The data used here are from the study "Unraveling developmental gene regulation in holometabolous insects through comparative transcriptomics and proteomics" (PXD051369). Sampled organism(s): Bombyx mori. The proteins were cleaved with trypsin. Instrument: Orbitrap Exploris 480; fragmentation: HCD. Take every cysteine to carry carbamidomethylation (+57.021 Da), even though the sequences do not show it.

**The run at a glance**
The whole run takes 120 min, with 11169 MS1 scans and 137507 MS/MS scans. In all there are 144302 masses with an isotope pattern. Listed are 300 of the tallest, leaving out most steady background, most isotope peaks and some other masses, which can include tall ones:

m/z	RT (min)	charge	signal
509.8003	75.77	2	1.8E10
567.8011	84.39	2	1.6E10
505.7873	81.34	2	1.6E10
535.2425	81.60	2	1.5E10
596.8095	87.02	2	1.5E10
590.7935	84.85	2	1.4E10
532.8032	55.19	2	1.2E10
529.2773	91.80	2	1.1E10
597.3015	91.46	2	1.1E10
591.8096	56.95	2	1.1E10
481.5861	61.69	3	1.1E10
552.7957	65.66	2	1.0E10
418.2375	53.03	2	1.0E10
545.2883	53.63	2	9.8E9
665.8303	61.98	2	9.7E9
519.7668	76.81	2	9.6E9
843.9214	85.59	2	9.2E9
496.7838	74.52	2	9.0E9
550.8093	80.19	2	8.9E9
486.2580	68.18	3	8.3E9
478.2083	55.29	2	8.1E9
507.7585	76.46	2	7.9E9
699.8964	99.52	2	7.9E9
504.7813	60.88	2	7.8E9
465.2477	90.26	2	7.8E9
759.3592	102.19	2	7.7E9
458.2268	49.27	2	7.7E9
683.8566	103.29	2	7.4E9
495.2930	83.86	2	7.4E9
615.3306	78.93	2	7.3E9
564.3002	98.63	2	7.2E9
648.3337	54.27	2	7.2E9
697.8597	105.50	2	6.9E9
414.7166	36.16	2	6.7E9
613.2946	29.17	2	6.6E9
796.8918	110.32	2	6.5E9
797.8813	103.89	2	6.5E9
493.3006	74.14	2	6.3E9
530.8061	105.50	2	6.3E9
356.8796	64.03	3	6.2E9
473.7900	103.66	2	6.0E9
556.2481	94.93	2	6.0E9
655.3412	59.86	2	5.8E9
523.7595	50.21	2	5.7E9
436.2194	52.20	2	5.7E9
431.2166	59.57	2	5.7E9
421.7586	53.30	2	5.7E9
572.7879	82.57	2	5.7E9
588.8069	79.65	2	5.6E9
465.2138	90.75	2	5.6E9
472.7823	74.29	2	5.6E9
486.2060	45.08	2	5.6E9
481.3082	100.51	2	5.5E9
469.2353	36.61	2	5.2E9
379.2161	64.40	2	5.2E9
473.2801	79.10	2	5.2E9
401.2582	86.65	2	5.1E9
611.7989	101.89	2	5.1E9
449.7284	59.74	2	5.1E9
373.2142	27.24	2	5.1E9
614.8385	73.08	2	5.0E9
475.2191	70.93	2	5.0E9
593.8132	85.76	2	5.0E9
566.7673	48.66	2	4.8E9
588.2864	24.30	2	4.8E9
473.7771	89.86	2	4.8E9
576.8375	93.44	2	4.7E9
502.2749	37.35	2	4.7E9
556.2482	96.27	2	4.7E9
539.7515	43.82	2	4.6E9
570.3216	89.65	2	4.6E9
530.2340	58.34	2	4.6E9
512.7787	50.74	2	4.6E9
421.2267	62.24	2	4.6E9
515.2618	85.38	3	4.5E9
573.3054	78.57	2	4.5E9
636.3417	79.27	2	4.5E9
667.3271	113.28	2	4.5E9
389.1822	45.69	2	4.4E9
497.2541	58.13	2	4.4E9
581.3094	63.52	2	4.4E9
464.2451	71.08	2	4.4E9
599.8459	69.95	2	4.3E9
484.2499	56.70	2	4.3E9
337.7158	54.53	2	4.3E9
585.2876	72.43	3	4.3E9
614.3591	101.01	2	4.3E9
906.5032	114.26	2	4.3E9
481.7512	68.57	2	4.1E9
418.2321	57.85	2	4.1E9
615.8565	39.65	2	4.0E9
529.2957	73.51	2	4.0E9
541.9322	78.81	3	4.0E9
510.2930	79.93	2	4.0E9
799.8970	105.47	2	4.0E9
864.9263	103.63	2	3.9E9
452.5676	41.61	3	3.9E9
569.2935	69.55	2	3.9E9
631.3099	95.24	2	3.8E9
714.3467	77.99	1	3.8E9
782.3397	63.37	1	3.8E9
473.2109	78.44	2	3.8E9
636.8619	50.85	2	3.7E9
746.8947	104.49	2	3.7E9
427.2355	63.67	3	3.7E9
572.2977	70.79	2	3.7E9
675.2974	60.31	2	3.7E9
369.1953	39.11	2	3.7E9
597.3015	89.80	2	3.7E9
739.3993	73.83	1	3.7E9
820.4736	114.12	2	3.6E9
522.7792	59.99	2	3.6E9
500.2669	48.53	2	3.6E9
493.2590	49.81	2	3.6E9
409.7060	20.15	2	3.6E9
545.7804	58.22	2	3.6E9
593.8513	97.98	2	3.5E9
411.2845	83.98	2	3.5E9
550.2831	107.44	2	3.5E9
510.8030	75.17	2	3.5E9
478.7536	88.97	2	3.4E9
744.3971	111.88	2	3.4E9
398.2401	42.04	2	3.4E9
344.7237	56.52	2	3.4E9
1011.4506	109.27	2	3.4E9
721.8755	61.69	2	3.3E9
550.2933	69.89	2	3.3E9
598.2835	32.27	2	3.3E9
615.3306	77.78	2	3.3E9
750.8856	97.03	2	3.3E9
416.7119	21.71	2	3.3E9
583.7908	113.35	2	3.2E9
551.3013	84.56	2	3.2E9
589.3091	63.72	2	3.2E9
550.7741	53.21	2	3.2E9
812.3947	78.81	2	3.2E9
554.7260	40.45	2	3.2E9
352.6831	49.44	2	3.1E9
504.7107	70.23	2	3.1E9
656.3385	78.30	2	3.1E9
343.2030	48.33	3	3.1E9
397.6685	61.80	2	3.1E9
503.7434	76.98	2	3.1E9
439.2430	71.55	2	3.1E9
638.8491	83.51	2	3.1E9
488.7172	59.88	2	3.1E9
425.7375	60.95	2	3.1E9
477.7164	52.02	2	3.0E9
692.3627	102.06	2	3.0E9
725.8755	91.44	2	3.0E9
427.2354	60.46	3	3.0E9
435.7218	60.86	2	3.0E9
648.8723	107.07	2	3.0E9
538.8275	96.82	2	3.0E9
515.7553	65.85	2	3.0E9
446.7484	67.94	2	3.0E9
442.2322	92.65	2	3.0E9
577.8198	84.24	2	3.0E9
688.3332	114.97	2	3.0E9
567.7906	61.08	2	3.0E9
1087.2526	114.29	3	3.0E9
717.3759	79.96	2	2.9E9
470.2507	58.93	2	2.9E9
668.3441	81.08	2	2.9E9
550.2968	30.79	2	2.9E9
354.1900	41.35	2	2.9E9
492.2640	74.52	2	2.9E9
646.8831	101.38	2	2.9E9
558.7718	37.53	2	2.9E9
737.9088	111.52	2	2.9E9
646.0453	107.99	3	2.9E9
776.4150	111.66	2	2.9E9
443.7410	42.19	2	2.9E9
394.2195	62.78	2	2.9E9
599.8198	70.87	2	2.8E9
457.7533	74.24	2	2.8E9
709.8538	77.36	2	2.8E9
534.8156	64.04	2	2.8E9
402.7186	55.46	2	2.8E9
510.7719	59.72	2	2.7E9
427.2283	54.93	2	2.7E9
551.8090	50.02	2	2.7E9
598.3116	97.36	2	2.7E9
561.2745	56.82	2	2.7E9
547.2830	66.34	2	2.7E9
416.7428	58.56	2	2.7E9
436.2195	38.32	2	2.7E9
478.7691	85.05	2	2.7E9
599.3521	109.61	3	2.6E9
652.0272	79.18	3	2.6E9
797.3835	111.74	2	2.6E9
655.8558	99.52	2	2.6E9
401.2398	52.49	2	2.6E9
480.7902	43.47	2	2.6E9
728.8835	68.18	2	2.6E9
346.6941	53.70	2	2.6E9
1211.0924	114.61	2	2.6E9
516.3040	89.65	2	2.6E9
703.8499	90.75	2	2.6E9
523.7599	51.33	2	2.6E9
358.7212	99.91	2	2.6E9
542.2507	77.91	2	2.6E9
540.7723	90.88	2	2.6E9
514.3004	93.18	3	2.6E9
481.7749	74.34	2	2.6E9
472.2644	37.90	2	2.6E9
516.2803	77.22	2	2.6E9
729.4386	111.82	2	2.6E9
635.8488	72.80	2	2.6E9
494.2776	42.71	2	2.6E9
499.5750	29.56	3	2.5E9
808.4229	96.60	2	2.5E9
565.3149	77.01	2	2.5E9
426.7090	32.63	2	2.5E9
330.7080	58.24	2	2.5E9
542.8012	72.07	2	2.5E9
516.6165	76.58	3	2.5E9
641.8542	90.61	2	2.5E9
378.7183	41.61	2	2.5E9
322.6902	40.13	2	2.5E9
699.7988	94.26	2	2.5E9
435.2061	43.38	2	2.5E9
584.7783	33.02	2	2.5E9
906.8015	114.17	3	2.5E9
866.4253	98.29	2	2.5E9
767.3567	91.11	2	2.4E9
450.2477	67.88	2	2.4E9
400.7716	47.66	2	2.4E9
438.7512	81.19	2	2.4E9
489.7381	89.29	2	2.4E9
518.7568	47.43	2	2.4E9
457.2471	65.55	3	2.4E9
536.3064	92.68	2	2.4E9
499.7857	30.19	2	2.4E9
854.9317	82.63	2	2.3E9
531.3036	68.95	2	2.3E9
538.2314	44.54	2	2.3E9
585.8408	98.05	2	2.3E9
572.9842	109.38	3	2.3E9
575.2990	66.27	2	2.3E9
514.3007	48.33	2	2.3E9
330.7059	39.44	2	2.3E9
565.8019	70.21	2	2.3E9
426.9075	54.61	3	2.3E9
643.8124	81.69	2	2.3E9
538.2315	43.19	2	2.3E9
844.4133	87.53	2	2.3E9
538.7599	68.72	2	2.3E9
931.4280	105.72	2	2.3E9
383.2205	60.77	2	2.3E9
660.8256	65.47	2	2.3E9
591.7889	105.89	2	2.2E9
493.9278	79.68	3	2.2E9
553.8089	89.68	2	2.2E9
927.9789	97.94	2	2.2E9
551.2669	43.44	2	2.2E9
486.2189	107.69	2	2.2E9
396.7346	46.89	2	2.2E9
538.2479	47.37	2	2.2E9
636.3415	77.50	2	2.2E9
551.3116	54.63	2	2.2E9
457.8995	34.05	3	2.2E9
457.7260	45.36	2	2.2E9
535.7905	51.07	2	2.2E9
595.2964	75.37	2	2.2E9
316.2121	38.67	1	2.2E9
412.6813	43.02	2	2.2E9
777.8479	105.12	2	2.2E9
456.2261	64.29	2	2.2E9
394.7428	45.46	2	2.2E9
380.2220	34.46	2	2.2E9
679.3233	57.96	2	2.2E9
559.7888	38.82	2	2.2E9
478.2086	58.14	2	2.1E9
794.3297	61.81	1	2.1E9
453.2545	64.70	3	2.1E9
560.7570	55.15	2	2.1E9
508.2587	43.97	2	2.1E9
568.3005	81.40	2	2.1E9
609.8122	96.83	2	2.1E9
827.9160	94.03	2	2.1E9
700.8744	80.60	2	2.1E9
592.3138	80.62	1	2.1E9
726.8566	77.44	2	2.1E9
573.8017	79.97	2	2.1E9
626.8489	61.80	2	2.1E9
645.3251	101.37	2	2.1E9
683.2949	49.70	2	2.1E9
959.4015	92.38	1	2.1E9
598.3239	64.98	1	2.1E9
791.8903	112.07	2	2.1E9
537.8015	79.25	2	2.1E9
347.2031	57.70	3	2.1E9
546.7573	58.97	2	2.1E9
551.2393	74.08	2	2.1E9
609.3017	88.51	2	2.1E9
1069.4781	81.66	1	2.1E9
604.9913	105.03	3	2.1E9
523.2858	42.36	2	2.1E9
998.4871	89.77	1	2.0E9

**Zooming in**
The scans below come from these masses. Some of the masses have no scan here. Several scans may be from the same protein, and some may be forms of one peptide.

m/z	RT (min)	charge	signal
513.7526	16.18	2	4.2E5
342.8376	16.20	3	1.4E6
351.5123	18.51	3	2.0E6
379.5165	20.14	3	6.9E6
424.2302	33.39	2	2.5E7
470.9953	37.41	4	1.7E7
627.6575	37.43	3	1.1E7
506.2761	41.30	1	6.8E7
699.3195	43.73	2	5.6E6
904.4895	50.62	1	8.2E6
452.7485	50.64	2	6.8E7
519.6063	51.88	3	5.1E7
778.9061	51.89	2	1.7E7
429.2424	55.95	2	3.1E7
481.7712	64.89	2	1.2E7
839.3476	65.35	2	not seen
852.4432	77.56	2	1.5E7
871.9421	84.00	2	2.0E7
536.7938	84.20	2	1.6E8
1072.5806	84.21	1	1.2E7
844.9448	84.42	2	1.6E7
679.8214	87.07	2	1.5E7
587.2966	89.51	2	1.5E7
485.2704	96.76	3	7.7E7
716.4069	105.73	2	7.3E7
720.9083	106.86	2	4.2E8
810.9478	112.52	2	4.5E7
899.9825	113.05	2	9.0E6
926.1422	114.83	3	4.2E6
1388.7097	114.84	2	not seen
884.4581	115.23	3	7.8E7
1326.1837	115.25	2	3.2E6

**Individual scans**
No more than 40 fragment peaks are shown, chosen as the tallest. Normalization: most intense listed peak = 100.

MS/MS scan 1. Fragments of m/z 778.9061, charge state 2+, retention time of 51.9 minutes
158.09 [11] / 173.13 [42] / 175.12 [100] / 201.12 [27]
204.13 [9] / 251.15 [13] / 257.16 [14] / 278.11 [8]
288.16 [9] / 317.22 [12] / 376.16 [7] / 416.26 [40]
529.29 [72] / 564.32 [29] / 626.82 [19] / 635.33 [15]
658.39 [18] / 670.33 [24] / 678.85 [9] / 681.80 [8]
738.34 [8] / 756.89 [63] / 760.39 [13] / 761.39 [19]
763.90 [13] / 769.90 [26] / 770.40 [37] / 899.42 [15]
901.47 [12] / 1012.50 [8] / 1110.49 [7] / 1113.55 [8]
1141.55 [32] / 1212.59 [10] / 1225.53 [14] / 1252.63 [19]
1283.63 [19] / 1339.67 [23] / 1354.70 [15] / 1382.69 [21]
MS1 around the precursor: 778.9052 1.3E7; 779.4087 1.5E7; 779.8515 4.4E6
Interpretation: TVSPDRNELEAAVR (99%)
Peak annotations: 158.09: y1-NH3; 173.13: a2; 175.12: y1; 201.12: b2; 257.16: y2-NH3; 288.16: b3; 416.26: y4; 529.29: y9^2; 626.82: y11-NH3^2; 635.33: y11^2; 658.39: y6; 670.33: y12-NH3^2; 678.85: y12^2; 769.90: p-H2O^2; 770.40: p-NH3^2; 899.42: b8; 901.47: y8; 1012.50: b9; 1113.55: a10; 1141.55: b10; 1212.59: b11; 1252.63: y11-NH3; 1283.63: b12; 1339.67: y12-NH3; 1354.70: a13; 1382.69: b13

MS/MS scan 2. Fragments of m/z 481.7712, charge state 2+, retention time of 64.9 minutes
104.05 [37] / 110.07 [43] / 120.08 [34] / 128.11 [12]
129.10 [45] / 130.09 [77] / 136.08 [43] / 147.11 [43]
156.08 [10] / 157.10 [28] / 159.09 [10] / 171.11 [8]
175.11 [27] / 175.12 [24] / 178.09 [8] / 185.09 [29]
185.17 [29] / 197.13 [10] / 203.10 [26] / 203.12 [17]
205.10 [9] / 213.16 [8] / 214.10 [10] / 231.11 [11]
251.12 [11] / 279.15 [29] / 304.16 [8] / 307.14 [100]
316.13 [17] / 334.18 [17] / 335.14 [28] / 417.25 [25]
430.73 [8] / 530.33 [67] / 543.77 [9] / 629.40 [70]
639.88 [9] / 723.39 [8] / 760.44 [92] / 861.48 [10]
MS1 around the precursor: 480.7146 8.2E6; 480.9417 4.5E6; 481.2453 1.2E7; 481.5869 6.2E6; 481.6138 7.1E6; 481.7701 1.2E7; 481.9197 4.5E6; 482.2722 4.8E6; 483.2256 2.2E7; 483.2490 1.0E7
Interpretation: TTMVILER (99%)
Peak annotations: 104.05: Imm-M; 175.11: a2; 175.12: y1; 185.09: b2-H2O; 203.10: b2; 304.16: y2; 316.13: b3-H2O; 417.25: y3; 530.33: y4; 629.40: y5; 760.44: y6

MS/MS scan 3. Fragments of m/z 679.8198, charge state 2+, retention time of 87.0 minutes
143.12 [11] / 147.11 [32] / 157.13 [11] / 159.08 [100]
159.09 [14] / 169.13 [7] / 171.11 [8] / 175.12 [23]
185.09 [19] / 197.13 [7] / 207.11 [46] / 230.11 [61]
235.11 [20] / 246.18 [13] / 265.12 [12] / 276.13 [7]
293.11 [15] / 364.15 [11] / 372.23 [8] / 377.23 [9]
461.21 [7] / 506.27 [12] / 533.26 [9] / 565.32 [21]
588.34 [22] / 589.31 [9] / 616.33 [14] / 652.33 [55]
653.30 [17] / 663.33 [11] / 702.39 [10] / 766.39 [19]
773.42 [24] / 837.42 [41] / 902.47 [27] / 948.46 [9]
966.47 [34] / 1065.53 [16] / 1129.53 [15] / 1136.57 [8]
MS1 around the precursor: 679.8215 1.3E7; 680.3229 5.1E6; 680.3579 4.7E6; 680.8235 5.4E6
Interpretation: SAAYEALM[+15.9949]EMVK (98%)
Peak annotations: 147.11: y1; 159.08: b2; 207.11: internal-AY-CO; 230.11: b3; 235.11: internal-AY; 246.18: y2; 265.12: internal-YE-CO; 293.11: internal-YE; 364.15: internal-AYE; 377.23: y3; 461.21: internal-EALM[+15.9949]; 506.27: y4; 589.31: y5-CH4SO; 653.30: y5; 702.39: y6-CH4SO; 766.39: y6; 773.42: y7-CH4SO; 837.42: y7; 902.47: y8-CH4SO; 948.46: y8-H2O; 966.47: y8; 1065.53: y9-CH4SO; 1129.53: y9; 1136.57: y10-CH4SO

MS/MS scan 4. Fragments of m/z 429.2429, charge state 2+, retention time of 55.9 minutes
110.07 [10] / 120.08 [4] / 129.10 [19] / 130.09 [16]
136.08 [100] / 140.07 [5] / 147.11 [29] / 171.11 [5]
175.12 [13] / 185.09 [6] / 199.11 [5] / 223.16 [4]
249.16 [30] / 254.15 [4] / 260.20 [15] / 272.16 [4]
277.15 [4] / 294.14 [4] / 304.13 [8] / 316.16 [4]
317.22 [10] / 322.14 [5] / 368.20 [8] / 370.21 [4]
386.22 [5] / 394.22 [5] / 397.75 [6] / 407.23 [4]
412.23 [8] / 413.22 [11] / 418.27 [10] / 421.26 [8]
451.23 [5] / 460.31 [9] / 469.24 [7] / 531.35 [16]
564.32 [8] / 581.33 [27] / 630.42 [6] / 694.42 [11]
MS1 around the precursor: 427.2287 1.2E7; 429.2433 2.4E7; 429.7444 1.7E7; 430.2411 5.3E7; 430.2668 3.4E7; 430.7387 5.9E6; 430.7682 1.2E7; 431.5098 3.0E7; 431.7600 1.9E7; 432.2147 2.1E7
Interpretation: YLYTGLK (98%)
Peak annotations: 129.10: y1-H2O; 130.09: y1-NH3; 136.08: Imm-Y; 147.11: y1; 171.11: internal-GL; 249.16: a2; 254.15: internal-TGL-H2O; 260.20: y2; 272.16: internal-TGL; 277.15: b2; 304.13: internal-YTG-H2O; 317.22: y3; 322.14: internal-YTG; 418.27: y4; 581.33: y5; 694.42: y6

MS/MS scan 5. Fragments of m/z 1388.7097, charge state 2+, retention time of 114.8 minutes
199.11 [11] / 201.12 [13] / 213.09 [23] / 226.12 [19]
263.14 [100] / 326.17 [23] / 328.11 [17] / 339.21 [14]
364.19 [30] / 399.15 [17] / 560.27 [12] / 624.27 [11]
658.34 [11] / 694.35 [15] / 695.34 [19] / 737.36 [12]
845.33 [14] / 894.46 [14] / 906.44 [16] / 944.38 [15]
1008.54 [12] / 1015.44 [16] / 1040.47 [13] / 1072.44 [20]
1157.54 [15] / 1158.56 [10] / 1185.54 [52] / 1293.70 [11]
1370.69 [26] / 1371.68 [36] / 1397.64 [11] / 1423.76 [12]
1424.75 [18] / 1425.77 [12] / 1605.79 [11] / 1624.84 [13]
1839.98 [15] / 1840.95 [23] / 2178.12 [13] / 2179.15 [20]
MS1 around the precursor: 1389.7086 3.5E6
Interpretation: VTPDDAPQISDTIMTALLTVFASNAGK (60%); else none of these (40%)
Peak annotations: 201.12: b2; 694.35: y7; 894.46: y9; 1423.76: y14; 1424.75: y14 isotope; 1839.98: y18; 2178.12: y21

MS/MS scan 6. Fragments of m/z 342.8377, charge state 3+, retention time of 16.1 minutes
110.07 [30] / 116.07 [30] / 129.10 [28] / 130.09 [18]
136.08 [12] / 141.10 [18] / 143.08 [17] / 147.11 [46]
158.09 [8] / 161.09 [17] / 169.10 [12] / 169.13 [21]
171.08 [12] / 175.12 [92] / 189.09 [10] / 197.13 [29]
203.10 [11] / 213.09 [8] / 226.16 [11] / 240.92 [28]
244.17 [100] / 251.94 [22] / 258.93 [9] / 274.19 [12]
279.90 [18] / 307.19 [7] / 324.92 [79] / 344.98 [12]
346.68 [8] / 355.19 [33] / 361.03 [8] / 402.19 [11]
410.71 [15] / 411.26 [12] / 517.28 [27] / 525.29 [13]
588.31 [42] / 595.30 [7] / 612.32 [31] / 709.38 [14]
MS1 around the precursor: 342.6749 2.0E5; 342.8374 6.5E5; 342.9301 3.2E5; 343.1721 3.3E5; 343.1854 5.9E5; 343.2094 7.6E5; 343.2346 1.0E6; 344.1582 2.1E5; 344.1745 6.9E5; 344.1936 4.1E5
Interpretation: STEPSNHVR (99%)
Peak annotations: 110.07: Imm-H; 158.09: y1-NH3; 161.09: a2; 171.08: b2-H2O; 175.12: y1; 189.09: b2; 274.19: y2; 346.68: y6-NH3^2; 355.19: y6^2; 410.71: y7-H2O^2; 525.29: y4; 595.30: y5-NH3; 612.32: y5; 709.38: y6

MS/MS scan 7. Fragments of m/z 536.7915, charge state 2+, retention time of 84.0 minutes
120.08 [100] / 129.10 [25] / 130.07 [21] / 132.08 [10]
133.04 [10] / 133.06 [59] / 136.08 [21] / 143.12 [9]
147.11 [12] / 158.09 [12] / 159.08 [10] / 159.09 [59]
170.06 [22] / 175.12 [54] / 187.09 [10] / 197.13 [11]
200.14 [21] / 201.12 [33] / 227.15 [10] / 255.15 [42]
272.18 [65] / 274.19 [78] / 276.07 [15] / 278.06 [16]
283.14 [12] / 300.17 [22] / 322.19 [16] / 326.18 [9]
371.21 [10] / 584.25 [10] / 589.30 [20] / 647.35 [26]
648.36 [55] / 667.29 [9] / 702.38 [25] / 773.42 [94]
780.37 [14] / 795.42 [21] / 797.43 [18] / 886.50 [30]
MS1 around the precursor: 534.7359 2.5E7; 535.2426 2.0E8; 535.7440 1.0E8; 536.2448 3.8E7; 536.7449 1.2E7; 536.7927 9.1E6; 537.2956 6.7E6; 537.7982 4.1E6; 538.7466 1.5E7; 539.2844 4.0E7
Interpretation: WLALAEDVR (99%)
Peak annotations: 158.09: y1-NH3; 159.09: Imm-W; 175.12: y1; 272.18: a2; 274.19: y2; 300.17: b2; 371.21: b3; 589.30: y5; 702.38: y6; 773.42: y7; 886.50: y8

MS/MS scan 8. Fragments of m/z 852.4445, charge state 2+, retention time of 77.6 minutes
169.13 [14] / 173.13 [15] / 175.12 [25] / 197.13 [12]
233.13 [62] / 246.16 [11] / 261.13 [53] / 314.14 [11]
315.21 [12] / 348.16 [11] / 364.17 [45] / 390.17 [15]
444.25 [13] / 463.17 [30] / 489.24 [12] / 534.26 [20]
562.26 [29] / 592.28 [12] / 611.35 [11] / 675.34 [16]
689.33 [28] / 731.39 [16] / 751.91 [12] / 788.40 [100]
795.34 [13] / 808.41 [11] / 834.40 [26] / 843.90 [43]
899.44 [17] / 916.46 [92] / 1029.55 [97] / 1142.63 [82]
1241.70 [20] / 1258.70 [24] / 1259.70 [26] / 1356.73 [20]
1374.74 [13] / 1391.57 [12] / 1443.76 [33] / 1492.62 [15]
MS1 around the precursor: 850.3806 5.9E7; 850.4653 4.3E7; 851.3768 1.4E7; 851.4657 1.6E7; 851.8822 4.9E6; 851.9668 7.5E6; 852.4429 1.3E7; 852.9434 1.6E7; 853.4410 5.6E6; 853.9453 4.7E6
Interpretation: M[+15.9949]LSDVLLQGGNSQVAR (99%)
Peak annotations: 175.12: y1; 197.13: b2-CH4SO; 233.13: a2; 246.16: y2; 261.13: b2; 348.16: b3; 534.26: a5; 562.26: b5; 611.35: b6-CH4SO; 675.34: b6; 731.39: y7; 788.40: y8; 916.46: y9; 1029.55: y10; 1142.63: y11; 1241.70: y12; 1356.73: y13; 1443.76: y14

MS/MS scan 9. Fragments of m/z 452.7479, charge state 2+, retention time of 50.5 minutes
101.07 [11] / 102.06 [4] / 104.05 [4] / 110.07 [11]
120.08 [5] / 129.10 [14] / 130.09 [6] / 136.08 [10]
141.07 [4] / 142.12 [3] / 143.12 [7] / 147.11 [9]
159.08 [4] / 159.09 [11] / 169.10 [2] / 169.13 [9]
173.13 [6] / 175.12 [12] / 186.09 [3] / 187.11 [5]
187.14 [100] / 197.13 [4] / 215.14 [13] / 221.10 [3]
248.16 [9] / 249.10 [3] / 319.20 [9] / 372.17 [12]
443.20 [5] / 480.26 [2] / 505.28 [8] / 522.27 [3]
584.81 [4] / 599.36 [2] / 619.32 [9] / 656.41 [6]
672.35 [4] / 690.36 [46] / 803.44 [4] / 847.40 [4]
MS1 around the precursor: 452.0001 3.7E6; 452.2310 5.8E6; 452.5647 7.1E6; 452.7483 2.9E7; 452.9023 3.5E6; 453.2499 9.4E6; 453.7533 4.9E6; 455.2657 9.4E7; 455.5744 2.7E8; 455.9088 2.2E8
Interpretation: TLANWATK (99%)
Peak annotations: 129.10: y1-H2O; 130.09: y1-NH3; 147.11: y1; 159.09: Imm-W; 186.09: internal-AN; 187.14: a2; 197.13: b2-H2O; 215.14: b2; 248.16: y2; 319.20: y3; 372.17: internal-ANW; 443.20: internal-ANWA; 505.28: y4; 619.32: y5; 672.35: y6-H2O; 690.36: y6; 803.44: y7

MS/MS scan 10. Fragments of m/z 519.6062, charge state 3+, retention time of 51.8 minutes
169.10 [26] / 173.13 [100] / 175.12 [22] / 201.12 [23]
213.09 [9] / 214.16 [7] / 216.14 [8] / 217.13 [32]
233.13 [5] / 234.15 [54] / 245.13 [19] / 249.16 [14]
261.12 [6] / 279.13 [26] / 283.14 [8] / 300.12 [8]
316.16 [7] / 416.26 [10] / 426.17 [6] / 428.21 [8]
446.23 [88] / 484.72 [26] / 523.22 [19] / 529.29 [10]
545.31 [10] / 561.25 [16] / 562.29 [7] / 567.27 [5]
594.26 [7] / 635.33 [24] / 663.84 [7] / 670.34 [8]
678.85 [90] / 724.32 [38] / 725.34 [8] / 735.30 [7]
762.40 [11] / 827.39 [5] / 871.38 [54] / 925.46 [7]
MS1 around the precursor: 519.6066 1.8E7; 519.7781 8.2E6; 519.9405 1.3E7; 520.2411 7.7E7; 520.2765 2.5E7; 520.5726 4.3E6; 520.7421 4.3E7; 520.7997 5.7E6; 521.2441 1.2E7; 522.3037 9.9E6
Same neutral mass as scan 1, in a different charge state and at about the same time. Recurring here: scan 1's b2, y1, y4, y9^2, y11^2 and y12^2.
Interpretation: TVSPDRNELEAAVR (90%)
Peak annotations: 173.13: a2; 175.12: y1; 201.12: b2; 300.12: internal-SPD; 416.26: y4; 529.29: y9^2; 545.31: y5; 635.33: y11^2; 670.34: y12-NH3^2; 678.85: y12^2

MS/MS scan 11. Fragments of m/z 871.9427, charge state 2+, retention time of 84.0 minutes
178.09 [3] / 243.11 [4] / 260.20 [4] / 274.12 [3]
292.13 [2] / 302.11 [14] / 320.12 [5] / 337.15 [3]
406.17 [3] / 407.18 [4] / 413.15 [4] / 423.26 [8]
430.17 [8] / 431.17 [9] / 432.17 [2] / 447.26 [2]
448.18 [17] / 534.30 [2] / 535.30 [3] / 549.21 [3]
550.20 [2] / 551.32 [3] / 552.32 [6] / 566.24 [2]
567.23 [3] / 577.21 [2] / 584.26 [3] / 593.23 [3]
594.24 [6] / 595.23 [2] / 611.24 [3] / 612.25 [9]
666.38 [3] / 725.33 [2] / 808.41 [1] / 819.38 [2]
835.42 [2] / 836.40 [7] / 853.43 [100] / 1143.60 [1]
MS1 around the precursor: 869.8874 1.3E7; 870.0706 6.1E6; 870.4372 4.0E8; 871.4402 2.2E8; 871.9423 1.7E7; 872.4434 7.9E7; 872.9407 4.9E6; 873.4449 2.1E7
Interpretation: YLDHAATTNFTTFIK (60%); else none of these (40%)
Peak annotations: 260.20: y2; 853.43: y7-NH3; 1143.60: y10

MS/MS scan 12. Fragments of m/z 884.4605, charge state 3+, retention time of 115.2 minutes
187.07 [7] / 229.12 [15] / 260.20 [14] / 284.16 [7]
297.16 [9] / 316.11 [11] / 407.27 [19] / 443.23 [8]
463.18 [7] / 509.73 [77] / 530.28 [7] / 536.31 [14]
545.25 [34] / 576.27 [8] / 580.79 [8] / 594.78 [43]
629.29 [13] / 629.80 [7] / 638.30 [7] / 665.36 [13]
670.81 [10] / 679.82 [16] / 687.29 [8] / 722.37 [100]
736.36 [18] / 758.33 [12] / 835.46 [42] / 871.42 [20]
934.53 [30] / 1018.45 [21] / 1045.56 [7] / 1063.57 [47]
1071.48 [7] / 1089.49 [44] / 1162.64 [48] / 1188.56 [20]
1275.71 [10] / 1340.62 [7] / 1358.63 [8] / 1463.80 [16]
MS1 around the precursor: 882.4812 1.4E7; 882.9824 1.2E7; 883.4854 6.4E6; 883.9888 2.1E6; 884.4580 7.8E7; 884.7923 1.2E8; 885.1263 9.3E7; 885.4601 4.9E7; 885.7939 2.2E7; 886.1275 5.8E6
Interpretation: AGSVQEDALM[+15.9949]AVSTLVEVLGEEFLK (90%)
Peak annotations: 187.07: internal-DA; 229.12: internal-VE; 260.20: y2; 297.16: b4-H2O; 316.11: internal-EDA; 407.27: y3; 443.23: b5; 463.18: internal-GEEF; 536.31: y4; 665.36: y5; 687.29: b7; 722.37: y6; 758.33: b8; 835.46: y7; 871.42: b9; 934.53: y8; 1018.45: b10; 1045.56: y9-H2O; 1063.57: y9; 1071.48: b11-H2O; 1089.49: b11; 1162.64: y10; 1188.56: b12; 1275.71: y11; 1358.63: b14-H2O; 1463.80: y13

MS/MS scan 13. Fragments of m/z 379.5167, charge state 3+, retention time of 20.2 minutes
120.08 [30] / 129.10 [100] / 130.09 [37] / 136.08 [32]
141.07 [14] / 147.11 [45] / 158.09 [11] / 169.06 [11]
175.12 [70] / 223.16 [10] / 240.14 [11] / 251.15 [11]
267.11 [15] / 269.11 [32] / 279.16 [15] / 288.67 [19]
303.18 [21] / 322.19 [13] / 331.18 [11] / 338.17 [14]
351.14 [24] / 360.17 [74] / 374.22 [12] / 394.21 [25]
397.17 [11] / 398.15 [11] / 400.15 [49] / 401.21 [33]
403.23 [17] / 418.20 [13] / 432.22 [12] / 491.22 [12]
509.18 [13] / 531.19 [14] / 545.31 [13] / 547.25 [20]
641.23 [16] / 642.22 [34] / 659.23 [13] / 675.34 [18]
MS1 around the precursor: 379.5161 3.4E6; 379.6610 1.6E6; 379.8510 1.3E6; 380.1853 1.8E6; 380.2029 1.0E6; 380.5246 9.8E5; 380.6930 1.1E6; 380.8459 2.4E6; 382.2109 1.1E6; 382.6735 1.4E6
Interpretation: ANFEKENER (99%)
Peak annotations: 120.08: Imm-F; 158.09: a2; 169.06: b2-NH3; 175.12: y1; 338.17: y5^2; 360.17: b6^2; 418.20: y3; 547.25: y4; 675.34: y5

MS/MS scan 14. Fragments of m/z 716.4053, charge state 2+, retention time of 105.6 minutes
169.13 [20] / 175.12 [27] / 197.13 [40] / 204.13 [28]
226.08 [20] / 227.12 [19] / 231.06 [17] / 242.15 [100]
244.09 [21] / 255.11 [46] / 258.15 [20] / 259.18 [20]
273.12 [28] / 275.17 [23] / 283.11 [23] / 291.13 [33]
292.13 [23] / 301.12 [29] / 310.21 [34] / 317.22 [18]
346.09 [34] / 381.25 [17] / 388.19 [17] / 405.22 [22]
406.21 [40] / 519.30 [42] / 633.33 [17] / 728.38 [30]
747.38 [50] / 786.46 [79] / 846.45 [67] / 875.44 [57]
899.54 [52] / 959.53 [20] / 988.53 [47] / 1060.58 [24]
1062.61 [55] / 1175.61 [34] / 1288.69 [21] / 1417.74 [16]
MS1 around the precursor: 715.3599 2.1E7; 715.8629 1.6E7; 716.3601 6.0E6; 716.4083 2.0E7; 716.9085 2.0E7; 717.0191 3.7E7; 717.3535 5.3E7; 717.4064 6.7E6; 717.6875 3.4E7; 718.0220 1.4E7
Interpretation: GALQYLAPVLMQK (99%)
Peak annotations: 242.15: b3; 258.15: y2-NH3; 275.17: y2; 310.21: internal-PVL; 381.25: internal-LAPV; 405.22: internal-LQY; 406.21: y3; 519.30: y4; 786.46: y7; 899.54: y8; 1062.61: y9

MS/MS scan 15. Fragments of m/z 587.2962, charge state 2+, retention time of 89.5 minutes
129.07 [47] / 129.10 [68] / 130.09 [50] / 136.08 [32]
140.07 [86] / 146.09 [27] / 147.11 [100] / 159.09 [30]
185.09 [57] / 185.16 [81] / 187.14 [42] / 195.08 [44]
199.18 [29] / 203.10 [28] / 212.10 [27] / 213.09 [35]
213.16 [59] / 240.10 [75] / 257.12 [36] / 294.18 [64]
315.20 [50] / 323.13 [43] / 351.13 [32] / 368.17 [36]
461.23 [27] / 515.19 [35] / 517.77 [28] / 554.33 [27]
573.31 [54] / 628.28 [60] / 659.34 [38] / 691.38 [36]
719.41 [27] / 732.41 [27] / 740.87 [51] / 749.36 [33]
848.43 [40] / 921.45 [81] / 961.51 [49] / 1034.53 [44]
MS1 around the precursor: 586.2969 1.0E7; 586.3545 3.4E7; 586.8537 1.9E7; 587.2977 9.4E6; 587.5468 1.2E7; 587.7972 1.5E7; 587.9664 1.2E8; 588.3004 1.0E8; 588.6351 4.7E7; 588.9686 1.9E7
Interpretation: no reliable match

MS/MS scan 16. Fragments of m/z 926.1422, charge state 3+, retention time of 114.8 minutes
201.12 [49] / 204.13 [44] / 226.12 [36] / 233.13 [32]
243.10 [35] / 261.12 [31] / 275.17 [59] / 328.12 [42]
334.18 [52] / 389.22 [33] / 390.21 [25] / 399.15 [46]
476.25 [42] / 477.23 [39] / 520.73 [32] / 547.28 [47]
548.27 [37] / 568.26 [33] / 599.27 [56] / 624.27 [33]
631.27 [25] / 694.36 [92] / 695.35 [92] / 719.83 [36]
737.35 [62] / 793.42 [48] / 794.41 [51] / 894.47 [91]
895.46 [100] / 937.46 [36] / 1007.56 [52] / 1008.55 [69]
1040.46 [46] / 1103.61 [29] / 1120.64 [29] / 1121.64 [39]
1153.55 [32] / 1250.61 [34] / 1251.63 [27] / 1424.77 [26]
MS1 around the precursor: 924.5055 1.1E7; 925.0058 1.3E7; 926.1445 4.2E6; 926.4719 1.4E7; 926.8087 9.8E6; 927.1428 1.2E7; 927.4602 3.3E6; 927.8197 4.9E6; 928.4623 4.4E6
Interpretation: VTPDDAPQISDTIMTALLTVFASNAGK (99%)
Peak annotations: 201.12: b2; 204.13: y2; 275.17: y3; 328.12: internal-PDD; 389.22: y4; 476.25: y5; 547.28: y6; 599.27: b6; 694.36: y7; 793.42: y8; 894.47: y9; 937.46: b9; 1007.56: y10; 1103.61: y11-NH3; 1120.64: y11; 1121.64: y11 isotope

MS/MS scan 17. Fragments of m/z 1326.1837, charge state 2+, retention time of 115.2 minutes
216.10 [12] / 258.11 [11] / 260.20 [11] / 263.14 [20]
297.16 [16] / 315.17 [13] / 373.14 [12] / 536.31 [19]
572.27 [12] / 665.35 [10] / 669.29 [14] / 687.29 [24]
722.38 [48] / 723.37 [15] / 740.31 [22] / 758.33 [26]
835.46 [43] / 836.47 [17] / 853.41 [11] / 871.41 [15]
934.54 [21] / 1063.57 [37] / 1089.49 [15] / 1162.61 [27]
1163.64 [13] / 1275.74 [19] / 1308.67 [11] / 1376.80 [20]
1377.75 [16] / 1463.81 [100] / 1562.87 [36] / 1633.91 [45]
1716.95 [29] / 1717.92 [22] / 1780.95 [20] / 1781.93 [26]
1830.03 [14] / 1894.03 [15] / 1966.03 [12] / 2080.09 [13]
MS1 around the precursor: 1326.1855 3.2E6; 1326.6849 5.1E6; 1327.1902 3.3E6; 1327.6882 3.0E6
The same neutral mass as scan 12, at another charge and at about the same time. The peaks in common include that scan's y4, y5, y6, y7, y8, y9, y11 and y13.
Interpretation: AGSVQEDALM[+15.9949]AVSTLVEVLGEEFLK (99%)
Peak annotations: 216.10: b3; 258.11: internal-QE; 260.20: y2; 297.16: b4-H2O; 315.17: b4; 373.14: internal-QED; 536.31: y4; 572.27: b6; 665.35: y5; 669.29: b7-H2O; 687.29: b7; 722.38: y6; 740.31: b8-H2O; 758.33: b8; 835.46: y7; 853.41: b9-H2O; 871.41: b9; 934.54: y8; 1063.57: y9; 1089.49: b11; 1275.74: y11; 1463.81: y13; 1562.87: y14; 1633.91: y15; 1716.95: y16-CH4SO; 1780.95: y16; 1830.03: y17-CH4SO; 1894.03: y17; 2080.09: y19

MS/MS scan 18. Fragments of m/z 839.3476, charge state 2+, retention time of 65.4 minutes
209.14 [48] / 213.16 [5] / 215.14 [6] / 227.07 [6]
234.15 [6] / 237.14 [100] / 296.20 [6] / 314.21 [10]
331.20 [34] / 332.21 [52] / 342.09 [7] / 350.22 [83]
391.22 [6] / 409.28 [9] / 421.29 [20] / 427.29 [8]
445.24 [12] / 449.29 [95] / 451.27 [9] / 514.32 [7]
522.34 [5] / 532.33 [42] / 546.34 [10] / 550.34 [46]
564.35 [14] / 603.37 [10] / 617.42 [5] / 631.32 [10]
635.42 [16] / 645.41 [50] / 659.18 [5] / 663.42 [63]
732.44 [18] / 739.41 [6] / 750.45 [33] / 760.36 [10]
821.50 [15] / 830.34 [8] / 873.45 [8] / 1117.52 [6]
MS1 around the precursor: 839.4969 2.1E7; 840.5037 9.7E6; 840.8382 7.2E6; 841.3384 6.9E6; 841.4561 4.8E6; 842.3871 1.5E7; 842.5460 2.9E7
Interpretation: QDDSDDELEWNPSK (90%)
Peak annotations: 227.07: b2-NH3; 234.15: y2; 331.20: y3; 342.09: b3-NH3; 445.24: y4; 631.32: y5; 659.18: b6-NH3; 760.36: y6; 830.34: p-H2O^2; 873.45: y7; 1117.52: y9

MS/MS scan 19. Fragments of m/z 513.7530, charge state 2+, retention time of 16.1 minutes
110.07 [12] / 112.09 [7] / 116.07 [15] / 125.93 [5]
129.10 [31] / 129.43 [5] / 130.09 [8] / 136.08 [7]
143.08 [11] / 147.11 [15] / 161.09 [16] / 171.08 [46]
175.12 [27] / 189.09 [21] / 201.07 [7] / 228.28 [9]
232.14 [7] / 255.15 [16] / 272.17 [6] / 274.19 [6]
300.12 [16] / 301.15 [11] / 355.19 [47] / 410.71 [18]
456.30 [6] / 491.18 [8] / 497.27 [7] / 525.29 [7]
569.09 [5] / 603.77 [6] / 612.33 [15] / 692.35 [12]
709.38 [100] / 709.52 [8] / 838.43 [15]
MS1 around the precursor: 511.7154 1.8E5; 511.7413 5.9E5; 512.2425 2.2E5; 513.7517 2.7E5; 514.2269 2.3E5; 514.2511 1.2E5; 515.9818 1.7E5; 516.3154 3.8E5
The same neutral mass as scan 6, at another charge and at about the same time. Recurring here: scan 6's b2, y1, y2, y4, y5, y6 and y6^2.
Interpretation: STEPSNHVR (99%)
Peak annotations: 110.07: Imm-H; 112.09: Imm-R-NH3; 161.09: a2; 171.08: b2-H2O; 175.12: y1; 189.09: b2; 274.19: y2; 300.12: b3-H2O; 355.19: y6^2; 410.71: y7-H2O^2; 525.29: y4; 612.33: y5; 692.35: y6-NH3; 709.38: y6; 838.43: y7

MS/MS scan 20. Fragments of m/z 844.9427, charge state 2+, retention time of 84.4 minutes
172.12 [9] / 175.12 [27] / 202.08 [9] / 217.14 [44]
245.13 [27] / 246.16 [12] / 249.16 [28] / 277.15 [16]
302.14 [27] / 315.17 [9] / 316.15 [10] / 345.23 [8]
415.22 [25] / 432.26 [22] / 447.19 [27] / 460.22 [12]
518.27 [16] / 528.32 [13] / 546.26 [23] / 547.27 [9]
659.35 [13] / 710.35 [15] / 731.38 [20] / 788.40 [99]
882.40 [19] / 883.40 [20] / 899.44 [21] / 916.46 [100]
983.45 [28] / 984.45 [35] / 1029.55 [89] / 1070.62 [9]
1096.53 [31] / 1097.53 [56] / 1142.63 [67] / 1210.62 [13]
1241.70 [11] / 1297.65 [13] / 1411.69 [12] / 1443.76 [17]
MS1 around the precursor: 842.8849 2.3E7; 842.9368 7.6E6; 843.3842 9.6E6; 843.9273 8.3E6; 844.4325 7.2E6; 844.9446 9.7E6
Interpretation: MLSDVLLQGGNSQVAR at M+1 (99%)
Peak annotations: 175.12: y1; 202.08: internal-NS; 217.14: a2; 245.13: b2; 246.16: y2; 302.14: internal-SDV; 315.17: internal-SQV; 316.15: internal-LSD; 345.23: y3; 415.22: internal-LSDV; 447.19: b4; 518.27: a5; 546.26: b5; 659.35: b6; 731.38: y7; 788.40: y8; 899.44: y9-NH3; 916.46: y9; 1029.55: y10; 1142.63: y11; 1241.70: y12; 1443.76: y14

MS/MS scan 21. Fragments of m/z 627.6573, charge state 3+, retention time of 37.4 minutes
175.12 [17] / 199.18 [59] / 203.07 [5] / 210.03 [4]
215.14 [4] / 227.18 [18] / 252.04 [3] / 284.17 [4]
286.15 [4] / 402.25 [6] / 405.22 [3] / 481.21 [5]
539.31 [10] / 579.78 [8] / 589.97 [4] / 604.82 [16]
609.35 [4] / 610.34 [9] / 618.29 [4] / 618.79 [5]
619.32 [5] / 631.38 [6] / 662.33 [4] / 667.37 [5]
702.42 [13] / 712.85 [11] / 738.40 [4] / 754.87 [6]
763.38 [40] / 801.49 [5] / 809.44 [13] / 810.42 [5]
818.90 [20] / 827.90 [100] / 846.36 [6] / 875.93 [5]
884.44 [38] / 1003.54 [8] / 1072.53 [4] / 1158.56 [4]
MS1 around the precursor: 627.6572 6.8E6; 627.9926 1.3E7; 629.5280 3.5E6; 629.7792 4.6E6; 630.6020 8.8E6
Interpretation: LLETTDRQDAAQHNLR (99%)
Peak annotations: 175.12: y1; 199.18: a2; 227.18: b2; 402.25: y3; 405.22: y7^2; 539.31: y4; 589.97: y15^3; 604.82: y10^2; 662.33: y11^2; 667.37: y5; 712.85: y12^2; 738.40: y6; 754.87: y13-NH3^2; 763.38: y13^2; 809.44: y7; 818.90: y14-H2O^2; 827.90: y14^2; 875.93: y15-NH3^2; 884.44: y15^2; 1072.53: b9

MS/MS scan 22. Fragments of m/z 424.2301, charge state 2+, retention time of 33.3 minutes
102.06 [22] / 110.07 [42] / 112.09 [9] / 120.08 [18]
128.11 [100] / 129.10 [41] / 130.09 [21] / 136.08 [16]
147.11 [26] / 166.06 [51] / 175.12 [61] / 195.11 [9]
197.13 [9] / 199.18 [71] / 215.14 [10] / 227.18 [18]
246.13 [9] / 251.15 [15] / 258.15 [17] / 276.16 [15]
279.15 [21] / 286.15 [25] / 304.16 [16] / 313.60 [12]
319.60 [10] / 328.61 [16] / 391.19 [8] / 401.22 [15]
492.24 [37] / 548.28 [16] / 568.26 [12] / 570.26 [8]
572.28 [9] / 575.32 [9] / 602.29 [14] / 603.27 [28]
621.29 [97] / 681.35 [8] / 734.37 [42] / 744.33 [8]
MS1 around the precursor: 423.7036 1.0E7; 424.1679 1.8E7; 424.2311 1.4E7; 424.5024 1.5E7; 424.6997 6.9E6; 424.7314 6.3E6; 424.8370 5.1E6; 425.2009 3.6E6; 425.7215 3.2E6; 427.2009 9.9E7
Interpretation: LLETTDR (99%)
Peak annotations: 102.06: Imm-E; 112.09: Imm-R-NH3; 175.12: y1; 199.18: a2; 227.18: b2; 391.19: y3; 492.24: y4; 603.27: y5-H2O; 621.29: y5; 734.37: y6

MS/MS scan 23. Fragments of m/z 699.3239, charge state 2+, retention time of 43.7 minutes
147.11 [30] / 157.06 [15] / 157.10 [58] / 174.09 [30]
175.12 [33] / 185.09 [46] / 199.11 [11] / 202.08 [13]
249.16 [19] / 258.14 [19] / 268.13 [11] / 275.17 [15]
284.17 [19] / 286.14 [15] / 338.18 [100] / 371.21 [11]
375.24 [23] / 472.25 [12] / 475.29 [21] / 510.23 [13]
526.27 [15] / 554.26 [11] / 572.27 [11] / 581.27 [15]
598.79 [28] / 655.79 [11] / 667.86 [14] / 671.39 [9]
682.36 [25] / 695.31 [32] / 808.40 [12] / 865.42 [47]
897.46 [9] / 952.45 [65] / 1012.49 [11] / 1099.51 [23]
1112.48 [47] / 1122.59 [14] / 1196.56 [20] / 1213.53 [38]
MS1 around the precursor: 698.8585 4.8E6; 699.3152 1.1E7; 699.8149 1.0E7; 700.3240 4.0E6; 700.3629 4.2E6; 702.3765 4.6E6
Interpretation: NSPSDCYVTVQK (99%)
Peak annotations: 147.11: y1; 174.09: a2; 202.08: b2; 258.14: y2-NH3; 275.17: y2; 475.29: y4; 598.79: y10^2; 897.46: y7; 1012.49: y8; 1099.51: y9; 1196.56: y10

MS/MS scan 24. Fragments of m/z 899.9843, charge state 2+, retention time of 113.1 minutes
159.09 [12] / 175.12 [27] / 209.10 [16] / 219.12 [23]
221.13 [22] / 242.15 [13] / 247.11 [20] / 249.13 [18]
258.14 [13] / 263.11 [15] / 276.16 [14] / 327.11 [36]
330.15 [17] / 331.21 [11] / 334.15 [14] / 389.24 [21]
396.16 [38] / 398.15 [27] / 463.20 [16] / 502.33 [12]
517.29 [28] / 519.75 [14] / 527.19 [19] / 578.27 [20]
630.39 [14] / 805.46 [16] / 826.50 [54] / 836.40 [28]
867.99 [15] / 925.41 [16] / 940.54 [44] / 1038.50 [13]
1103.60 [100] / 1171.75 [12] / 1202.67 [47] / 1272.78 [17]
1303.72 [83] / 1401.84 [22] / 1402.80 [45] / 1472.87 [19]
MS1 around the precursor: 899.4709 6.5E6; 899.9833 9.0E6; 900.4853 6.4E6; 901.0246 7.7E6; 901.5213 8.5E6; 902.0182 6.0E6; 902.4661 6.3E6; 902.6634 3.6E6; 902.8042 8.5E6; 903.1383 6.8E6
Interpretation: [+42.0106]-M[+15.9949]HAETTLTLIQILEK (99%)
Peak annotations: 258.14: y2-H2O; 263.11: b2-CH4SO; 276.16: y2; 327.11: b2; 334.15: b3-CH4SO; 389.24: y3; 398.15: b3; 463.20: b4-CH4SO; 502.33: y4; 519.75: b9-H2O^2; 527.19: b4; 630.39: y5; 805.46: y14^2; 867.99: p-CH4SO^2; 925.41: b8-H2O; 1038.50: b9-H2O; 1171.75: y10; 1272.78: y11; 1401.84: y12; 1472.87: y13

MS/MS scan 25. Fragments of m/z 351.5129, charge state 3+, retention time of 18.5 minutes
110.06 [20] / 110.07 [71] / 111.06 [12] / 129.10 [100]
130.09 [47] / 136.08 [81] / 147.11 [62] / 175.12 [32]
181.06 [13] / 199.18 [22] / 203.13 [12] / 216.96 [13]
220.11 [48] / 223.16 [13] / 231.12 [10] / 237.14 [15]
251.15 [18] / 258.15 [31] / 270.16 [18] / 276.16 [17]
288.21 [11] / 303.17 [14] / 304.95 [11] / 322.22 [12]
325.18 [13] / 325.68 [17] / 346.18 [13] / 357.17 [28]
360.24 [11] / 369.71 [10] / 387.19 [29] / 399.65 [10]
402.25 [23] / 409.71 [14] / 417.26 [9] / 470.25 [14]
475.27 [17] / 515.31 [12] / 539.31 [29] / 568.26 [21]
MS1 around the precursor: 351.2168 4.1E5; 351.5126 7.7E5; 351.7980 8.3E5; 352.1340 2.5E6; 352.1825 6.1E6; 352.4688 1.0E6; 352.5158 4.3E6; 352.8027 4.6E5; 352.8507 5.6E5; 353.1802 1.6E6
Relative to scan 21, this peptide measures about 828.43 Da lighter. Recurring here: that scan's y1, y3 and y4.
Interpretation: QDAAQHNLR (98%)
Peak annotations: 110.07: Imm-H; 175.12: y1; 270.16: y4^2; 288.21: y2; 325.68: y5-NH3^2; 369.71: y6^2; 402.25: y3; 539.31: y4

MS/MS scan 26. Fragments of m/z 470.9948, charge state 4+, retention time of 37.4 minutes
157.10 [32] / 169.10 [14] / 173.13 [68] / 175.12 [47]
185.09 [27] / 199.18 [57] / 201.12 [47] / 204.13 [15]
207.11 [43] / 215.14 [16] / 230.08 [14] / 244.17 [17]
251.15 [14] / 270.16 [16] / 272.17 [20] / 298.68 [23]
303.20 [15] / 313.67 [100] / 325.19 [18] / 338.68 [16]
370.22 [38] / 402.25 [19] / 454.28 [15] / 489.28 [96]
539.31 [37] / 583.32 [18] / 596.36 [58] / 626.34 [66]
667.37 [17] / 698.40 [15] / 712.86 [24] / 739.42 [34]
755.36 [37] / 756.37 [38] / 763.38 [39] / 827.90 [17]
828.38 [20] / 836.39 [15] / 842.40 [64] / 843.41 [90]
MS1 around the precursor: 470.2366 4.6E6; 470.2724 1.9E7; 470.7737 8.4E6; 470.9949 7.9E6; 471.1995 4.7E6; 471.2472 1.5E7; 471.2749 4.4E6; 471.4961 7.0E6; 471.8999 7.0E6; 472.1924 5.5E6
Same neutral mass as scan 21, in a different charge state and at about the same time. Shared peaks include that scan's y1, y3, y4, y5, y12^2, y13^2 and y14^2.
Interpretation: LLETTDRQDAAQHNLR (90%)
Peak annotations: 175.12: y1; 199.18: a2; 270.16: y4^2; 402.25: y3; 539.31: y4; 667.37: y5; 712.86: y12^2; 763.38: y13^2; 827.90: y14^2

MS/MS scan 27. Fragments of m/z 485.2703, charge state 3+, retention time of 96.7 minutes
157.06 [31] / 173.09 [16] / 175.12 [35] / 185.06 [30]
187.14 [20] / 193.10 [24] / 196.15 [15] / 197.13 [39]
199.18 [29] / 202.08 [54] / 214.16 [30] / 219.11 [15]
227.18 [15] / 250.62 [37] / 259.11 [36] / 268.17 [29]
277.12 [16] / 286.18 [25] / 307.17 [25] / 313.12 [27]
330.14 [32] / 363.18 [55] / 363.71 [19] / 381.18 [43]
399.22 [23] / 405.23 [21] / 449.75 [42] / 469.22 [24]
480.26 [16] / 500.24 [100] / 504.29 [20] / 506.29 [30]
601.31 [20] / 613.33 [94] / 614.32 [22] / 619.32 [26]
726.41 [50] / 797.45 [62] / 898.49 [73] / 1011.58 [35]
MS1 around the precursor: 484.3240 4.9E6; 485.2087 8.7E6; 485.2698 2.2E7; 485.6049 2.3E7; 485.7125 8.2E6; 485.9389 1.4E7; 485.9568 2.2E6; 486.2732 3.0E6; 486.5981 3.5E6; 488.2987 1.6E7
Interpretation: SNQILTAIIHGMR (99%)
Peak annotations: 173.09: internal-TA; 175.12: y1; 185.06: b2-NH3; 199.18: internal-IL-CO; 202.08: b2; 227.18: internal-IL; 250.62: y4^2; 268.17: internal-LTA-H2O; 286.18: internal-LTA; 307.17: y5^2; 313.12: b3-NH3; 330.14: b3; 363.18: y3; 363.71: y6^2; 449.75: y8^2; 500.24: y4; 506.29: y9^2; 613.33: y5; 726.41: y6; 797.45: y7; 898.49: y8; 1011.58: y9

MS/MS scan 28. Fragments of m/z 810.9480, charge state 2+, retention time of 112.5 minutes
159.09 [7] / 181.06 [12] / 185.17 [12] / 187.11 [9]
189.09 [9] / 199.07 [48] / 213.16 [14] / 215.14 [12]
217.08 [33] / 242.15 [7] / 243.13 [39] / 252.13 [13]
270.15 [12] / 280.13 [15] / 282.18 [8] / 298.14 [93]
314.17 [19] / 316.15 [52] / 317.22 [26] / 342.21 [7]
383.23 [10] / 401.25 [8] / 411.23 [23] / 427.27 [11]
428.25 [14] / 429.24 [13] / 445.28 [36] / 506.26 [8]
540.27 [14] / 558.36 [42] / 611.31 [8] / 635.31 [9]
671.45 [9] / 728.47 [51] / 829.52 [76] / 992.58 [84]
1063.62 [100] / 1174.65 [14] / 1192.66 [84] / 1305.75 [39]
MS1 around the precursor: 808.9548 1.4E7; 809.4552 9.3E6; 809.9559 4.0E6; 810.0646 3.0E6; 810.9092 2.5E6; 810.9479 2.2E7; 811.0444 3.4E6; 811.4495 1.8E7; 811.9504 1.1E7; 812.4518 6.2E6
Interpretation: ESVLEAYTGIIQGLK (99%)
Peak annotations: 185.17: internal-VL-CO; 187.11: internal-SV; 189.09: a2; 199.07: b2-H2O; 213.16: internal-VL; 215.14: internal-LE-CO; 217.08: b2; 242.15: internal-IQ; 243.13: internal-LE; 298.14: b3-H2O; 314.17: internal-LEA; 316.15: b3; 317.22: y3; 342.21: internal-VLE; 411.23: b4-H2O; 427.27: y4-H2O; 428.25: y4-NH3; 429.24: b4; 445.28: y4; 540.27: b5-H2O; 558.36: y5; 611.31: b6-H2O; 671.45: y6; 728.47: y7; 829.52: y8; 992.58: y9; 1063.62: y10; 1174.65: y11-H2O; 1192.66: y11; 1305.75: y12

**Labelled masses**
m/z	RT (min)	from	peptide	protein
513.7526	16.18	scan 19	STEPSNHVR	Importin N-terminal domain-containing protein (A0A8R2R6G2)
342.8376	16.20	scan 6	STEPSNHVR	Importin N-terminal domain-containing protein (A0A8R2R6G2)
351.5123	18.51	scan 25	QDAAQHNLR	Importin N-terminal domain-containing protein (A0A8R2R6G2)
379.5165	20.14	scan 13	ANFEKENER	Importin N-terminal domain-containing protein (A0A8R2R6G2)
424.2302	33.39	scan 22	LLETTDR	Importin N-terminal domain-containing protein (A0A8R2R6G2)
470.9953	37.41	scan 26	LLETTDRQDAAQHNLR	Importin N-terminal domain-containing protein (A0A8R2R6G2)
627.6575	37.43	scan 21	LLETTDRQDAAQHNLR	Importin N-terminal domain-containing protein (A0A8R2R6G2)
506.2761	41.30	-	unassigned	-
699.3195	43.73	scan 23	NSPSDCYVTVQK	Importin N-terminal domain-containing protein (A0A8R2R6G2)
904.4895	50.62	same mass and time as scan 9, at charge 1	TLANWATK	Importin N-terminal domain-containing protein (A0A8R2R6G2)
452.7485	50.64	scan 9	TLANWATK	Importin N-terminal domain-containing protein (A0A8R2R6G2)
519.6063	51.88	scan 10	TVSPDRNELEAAVR	Importin N-terminal domain-containing protein (A0A8R2R6G2)
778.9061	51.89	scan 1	TVSPDRNELEAAVR	Importin N-terminal domain-containing protein (A0A8R2R6G2)
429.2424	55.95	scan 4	YLYTGLK	Importin N-terminal domain-containing protein (A0A8R2R6G2)
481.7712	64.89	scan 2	TTMVILER	Importin N-terminal domain-containing protein (A0A8R2R6G2)
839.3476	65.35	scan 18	QDDSDDELEWNPSK	Importin N-terminal domain-containing protein (A0A8R2R6G2)
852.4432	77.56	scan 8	M[+15.9949]LSDVLLQGGNSQVAR	Importin N-terminal domain-containing protein (A0A8R2R6G2)
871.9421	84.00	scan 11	YLDHAATTNFTTFIK (uncertain)	Importin N-terminal domain-containing protein (A0A8R2R6G2), if the peptide is right
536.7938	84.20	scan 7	WLALAEDVR	Importin N-terminal domain-containing protein (A0A8R2R6G2)
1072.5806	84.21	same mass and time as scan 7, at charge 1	WLALAEDVR	Importin N-terminal domain-containing protein (A0A8R2R6G2)
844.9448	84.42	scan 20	MLSDVLLQGGNSQVAR at M+1	Importin N-terminal domain-containing protein (A0A8R2R6G2)
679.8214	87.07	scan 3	SAAYEALM[+15.9949]EMVK	Importin N-terminal domain-containing protein (A0A8R2R6G2)
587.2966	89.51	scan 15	unassigned	-
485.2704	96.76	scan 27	SNQILTAIIHGMR	Importin N-terminal domain-containing protein (A0A8R2R6G2)
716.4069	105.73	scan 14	GALQYLAPVLMQK	Importin N-terminal domain-containing protein (A0A8R2R6G2)
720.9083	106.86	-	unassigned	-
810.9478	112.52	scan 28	ESVLEAYTGIIQGLK	Importin N-terminal domain-containing protein (A0A8R2R6G2)
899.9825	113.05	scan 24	[+42.0106]-M[+15.9949]HAETTLTLIQILEK	Importin N-terminal domain-containing protein (A0A8R2R6G2)
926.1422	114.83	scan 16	VTPDDAPQISDTIMTALLTVFASNAGK	Importin N-terminal domain-containing protein (A0A8R2R6G2)
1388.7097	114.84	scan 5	VTPDDAPQISDTIMTALLTVFASNAGK (uncertain)	Importin N-terminal domain-containing protein (A0A8R2R6G2), if the peptide is right
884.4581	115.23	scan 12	AGSVQEDALM[+15.9949]AVSTLVEVLGEEFLK	Importin N-terminal domain-containing protein (A0A8R2R6G2)
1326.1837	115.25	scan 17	AGSVQEDALM[+15.9949]AVSTLVEVLGEEFLK	Importin N-terminal domain-containing protein (A0A8R2R6G2)

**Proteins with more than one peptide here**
- Scans 1, 2, 3, 4, 6, 7, 8, 9, 10, 12, 13, 14, 16, 17, 18, 19, 20, 21, 22, 23, 24, 25, 26, 27 and 28: 20 peptides of Importin N-terminal domain-containing protein (A0A8R2R6G2). These scans cover residues 1-29, 45-60, 86-94, 176-197, 213-221, 323-335, 339-352, 515-562, 600-651, 659-665, 769-783 and 865-872 of its 886 residues. Scans 5 and 11 may belong here too.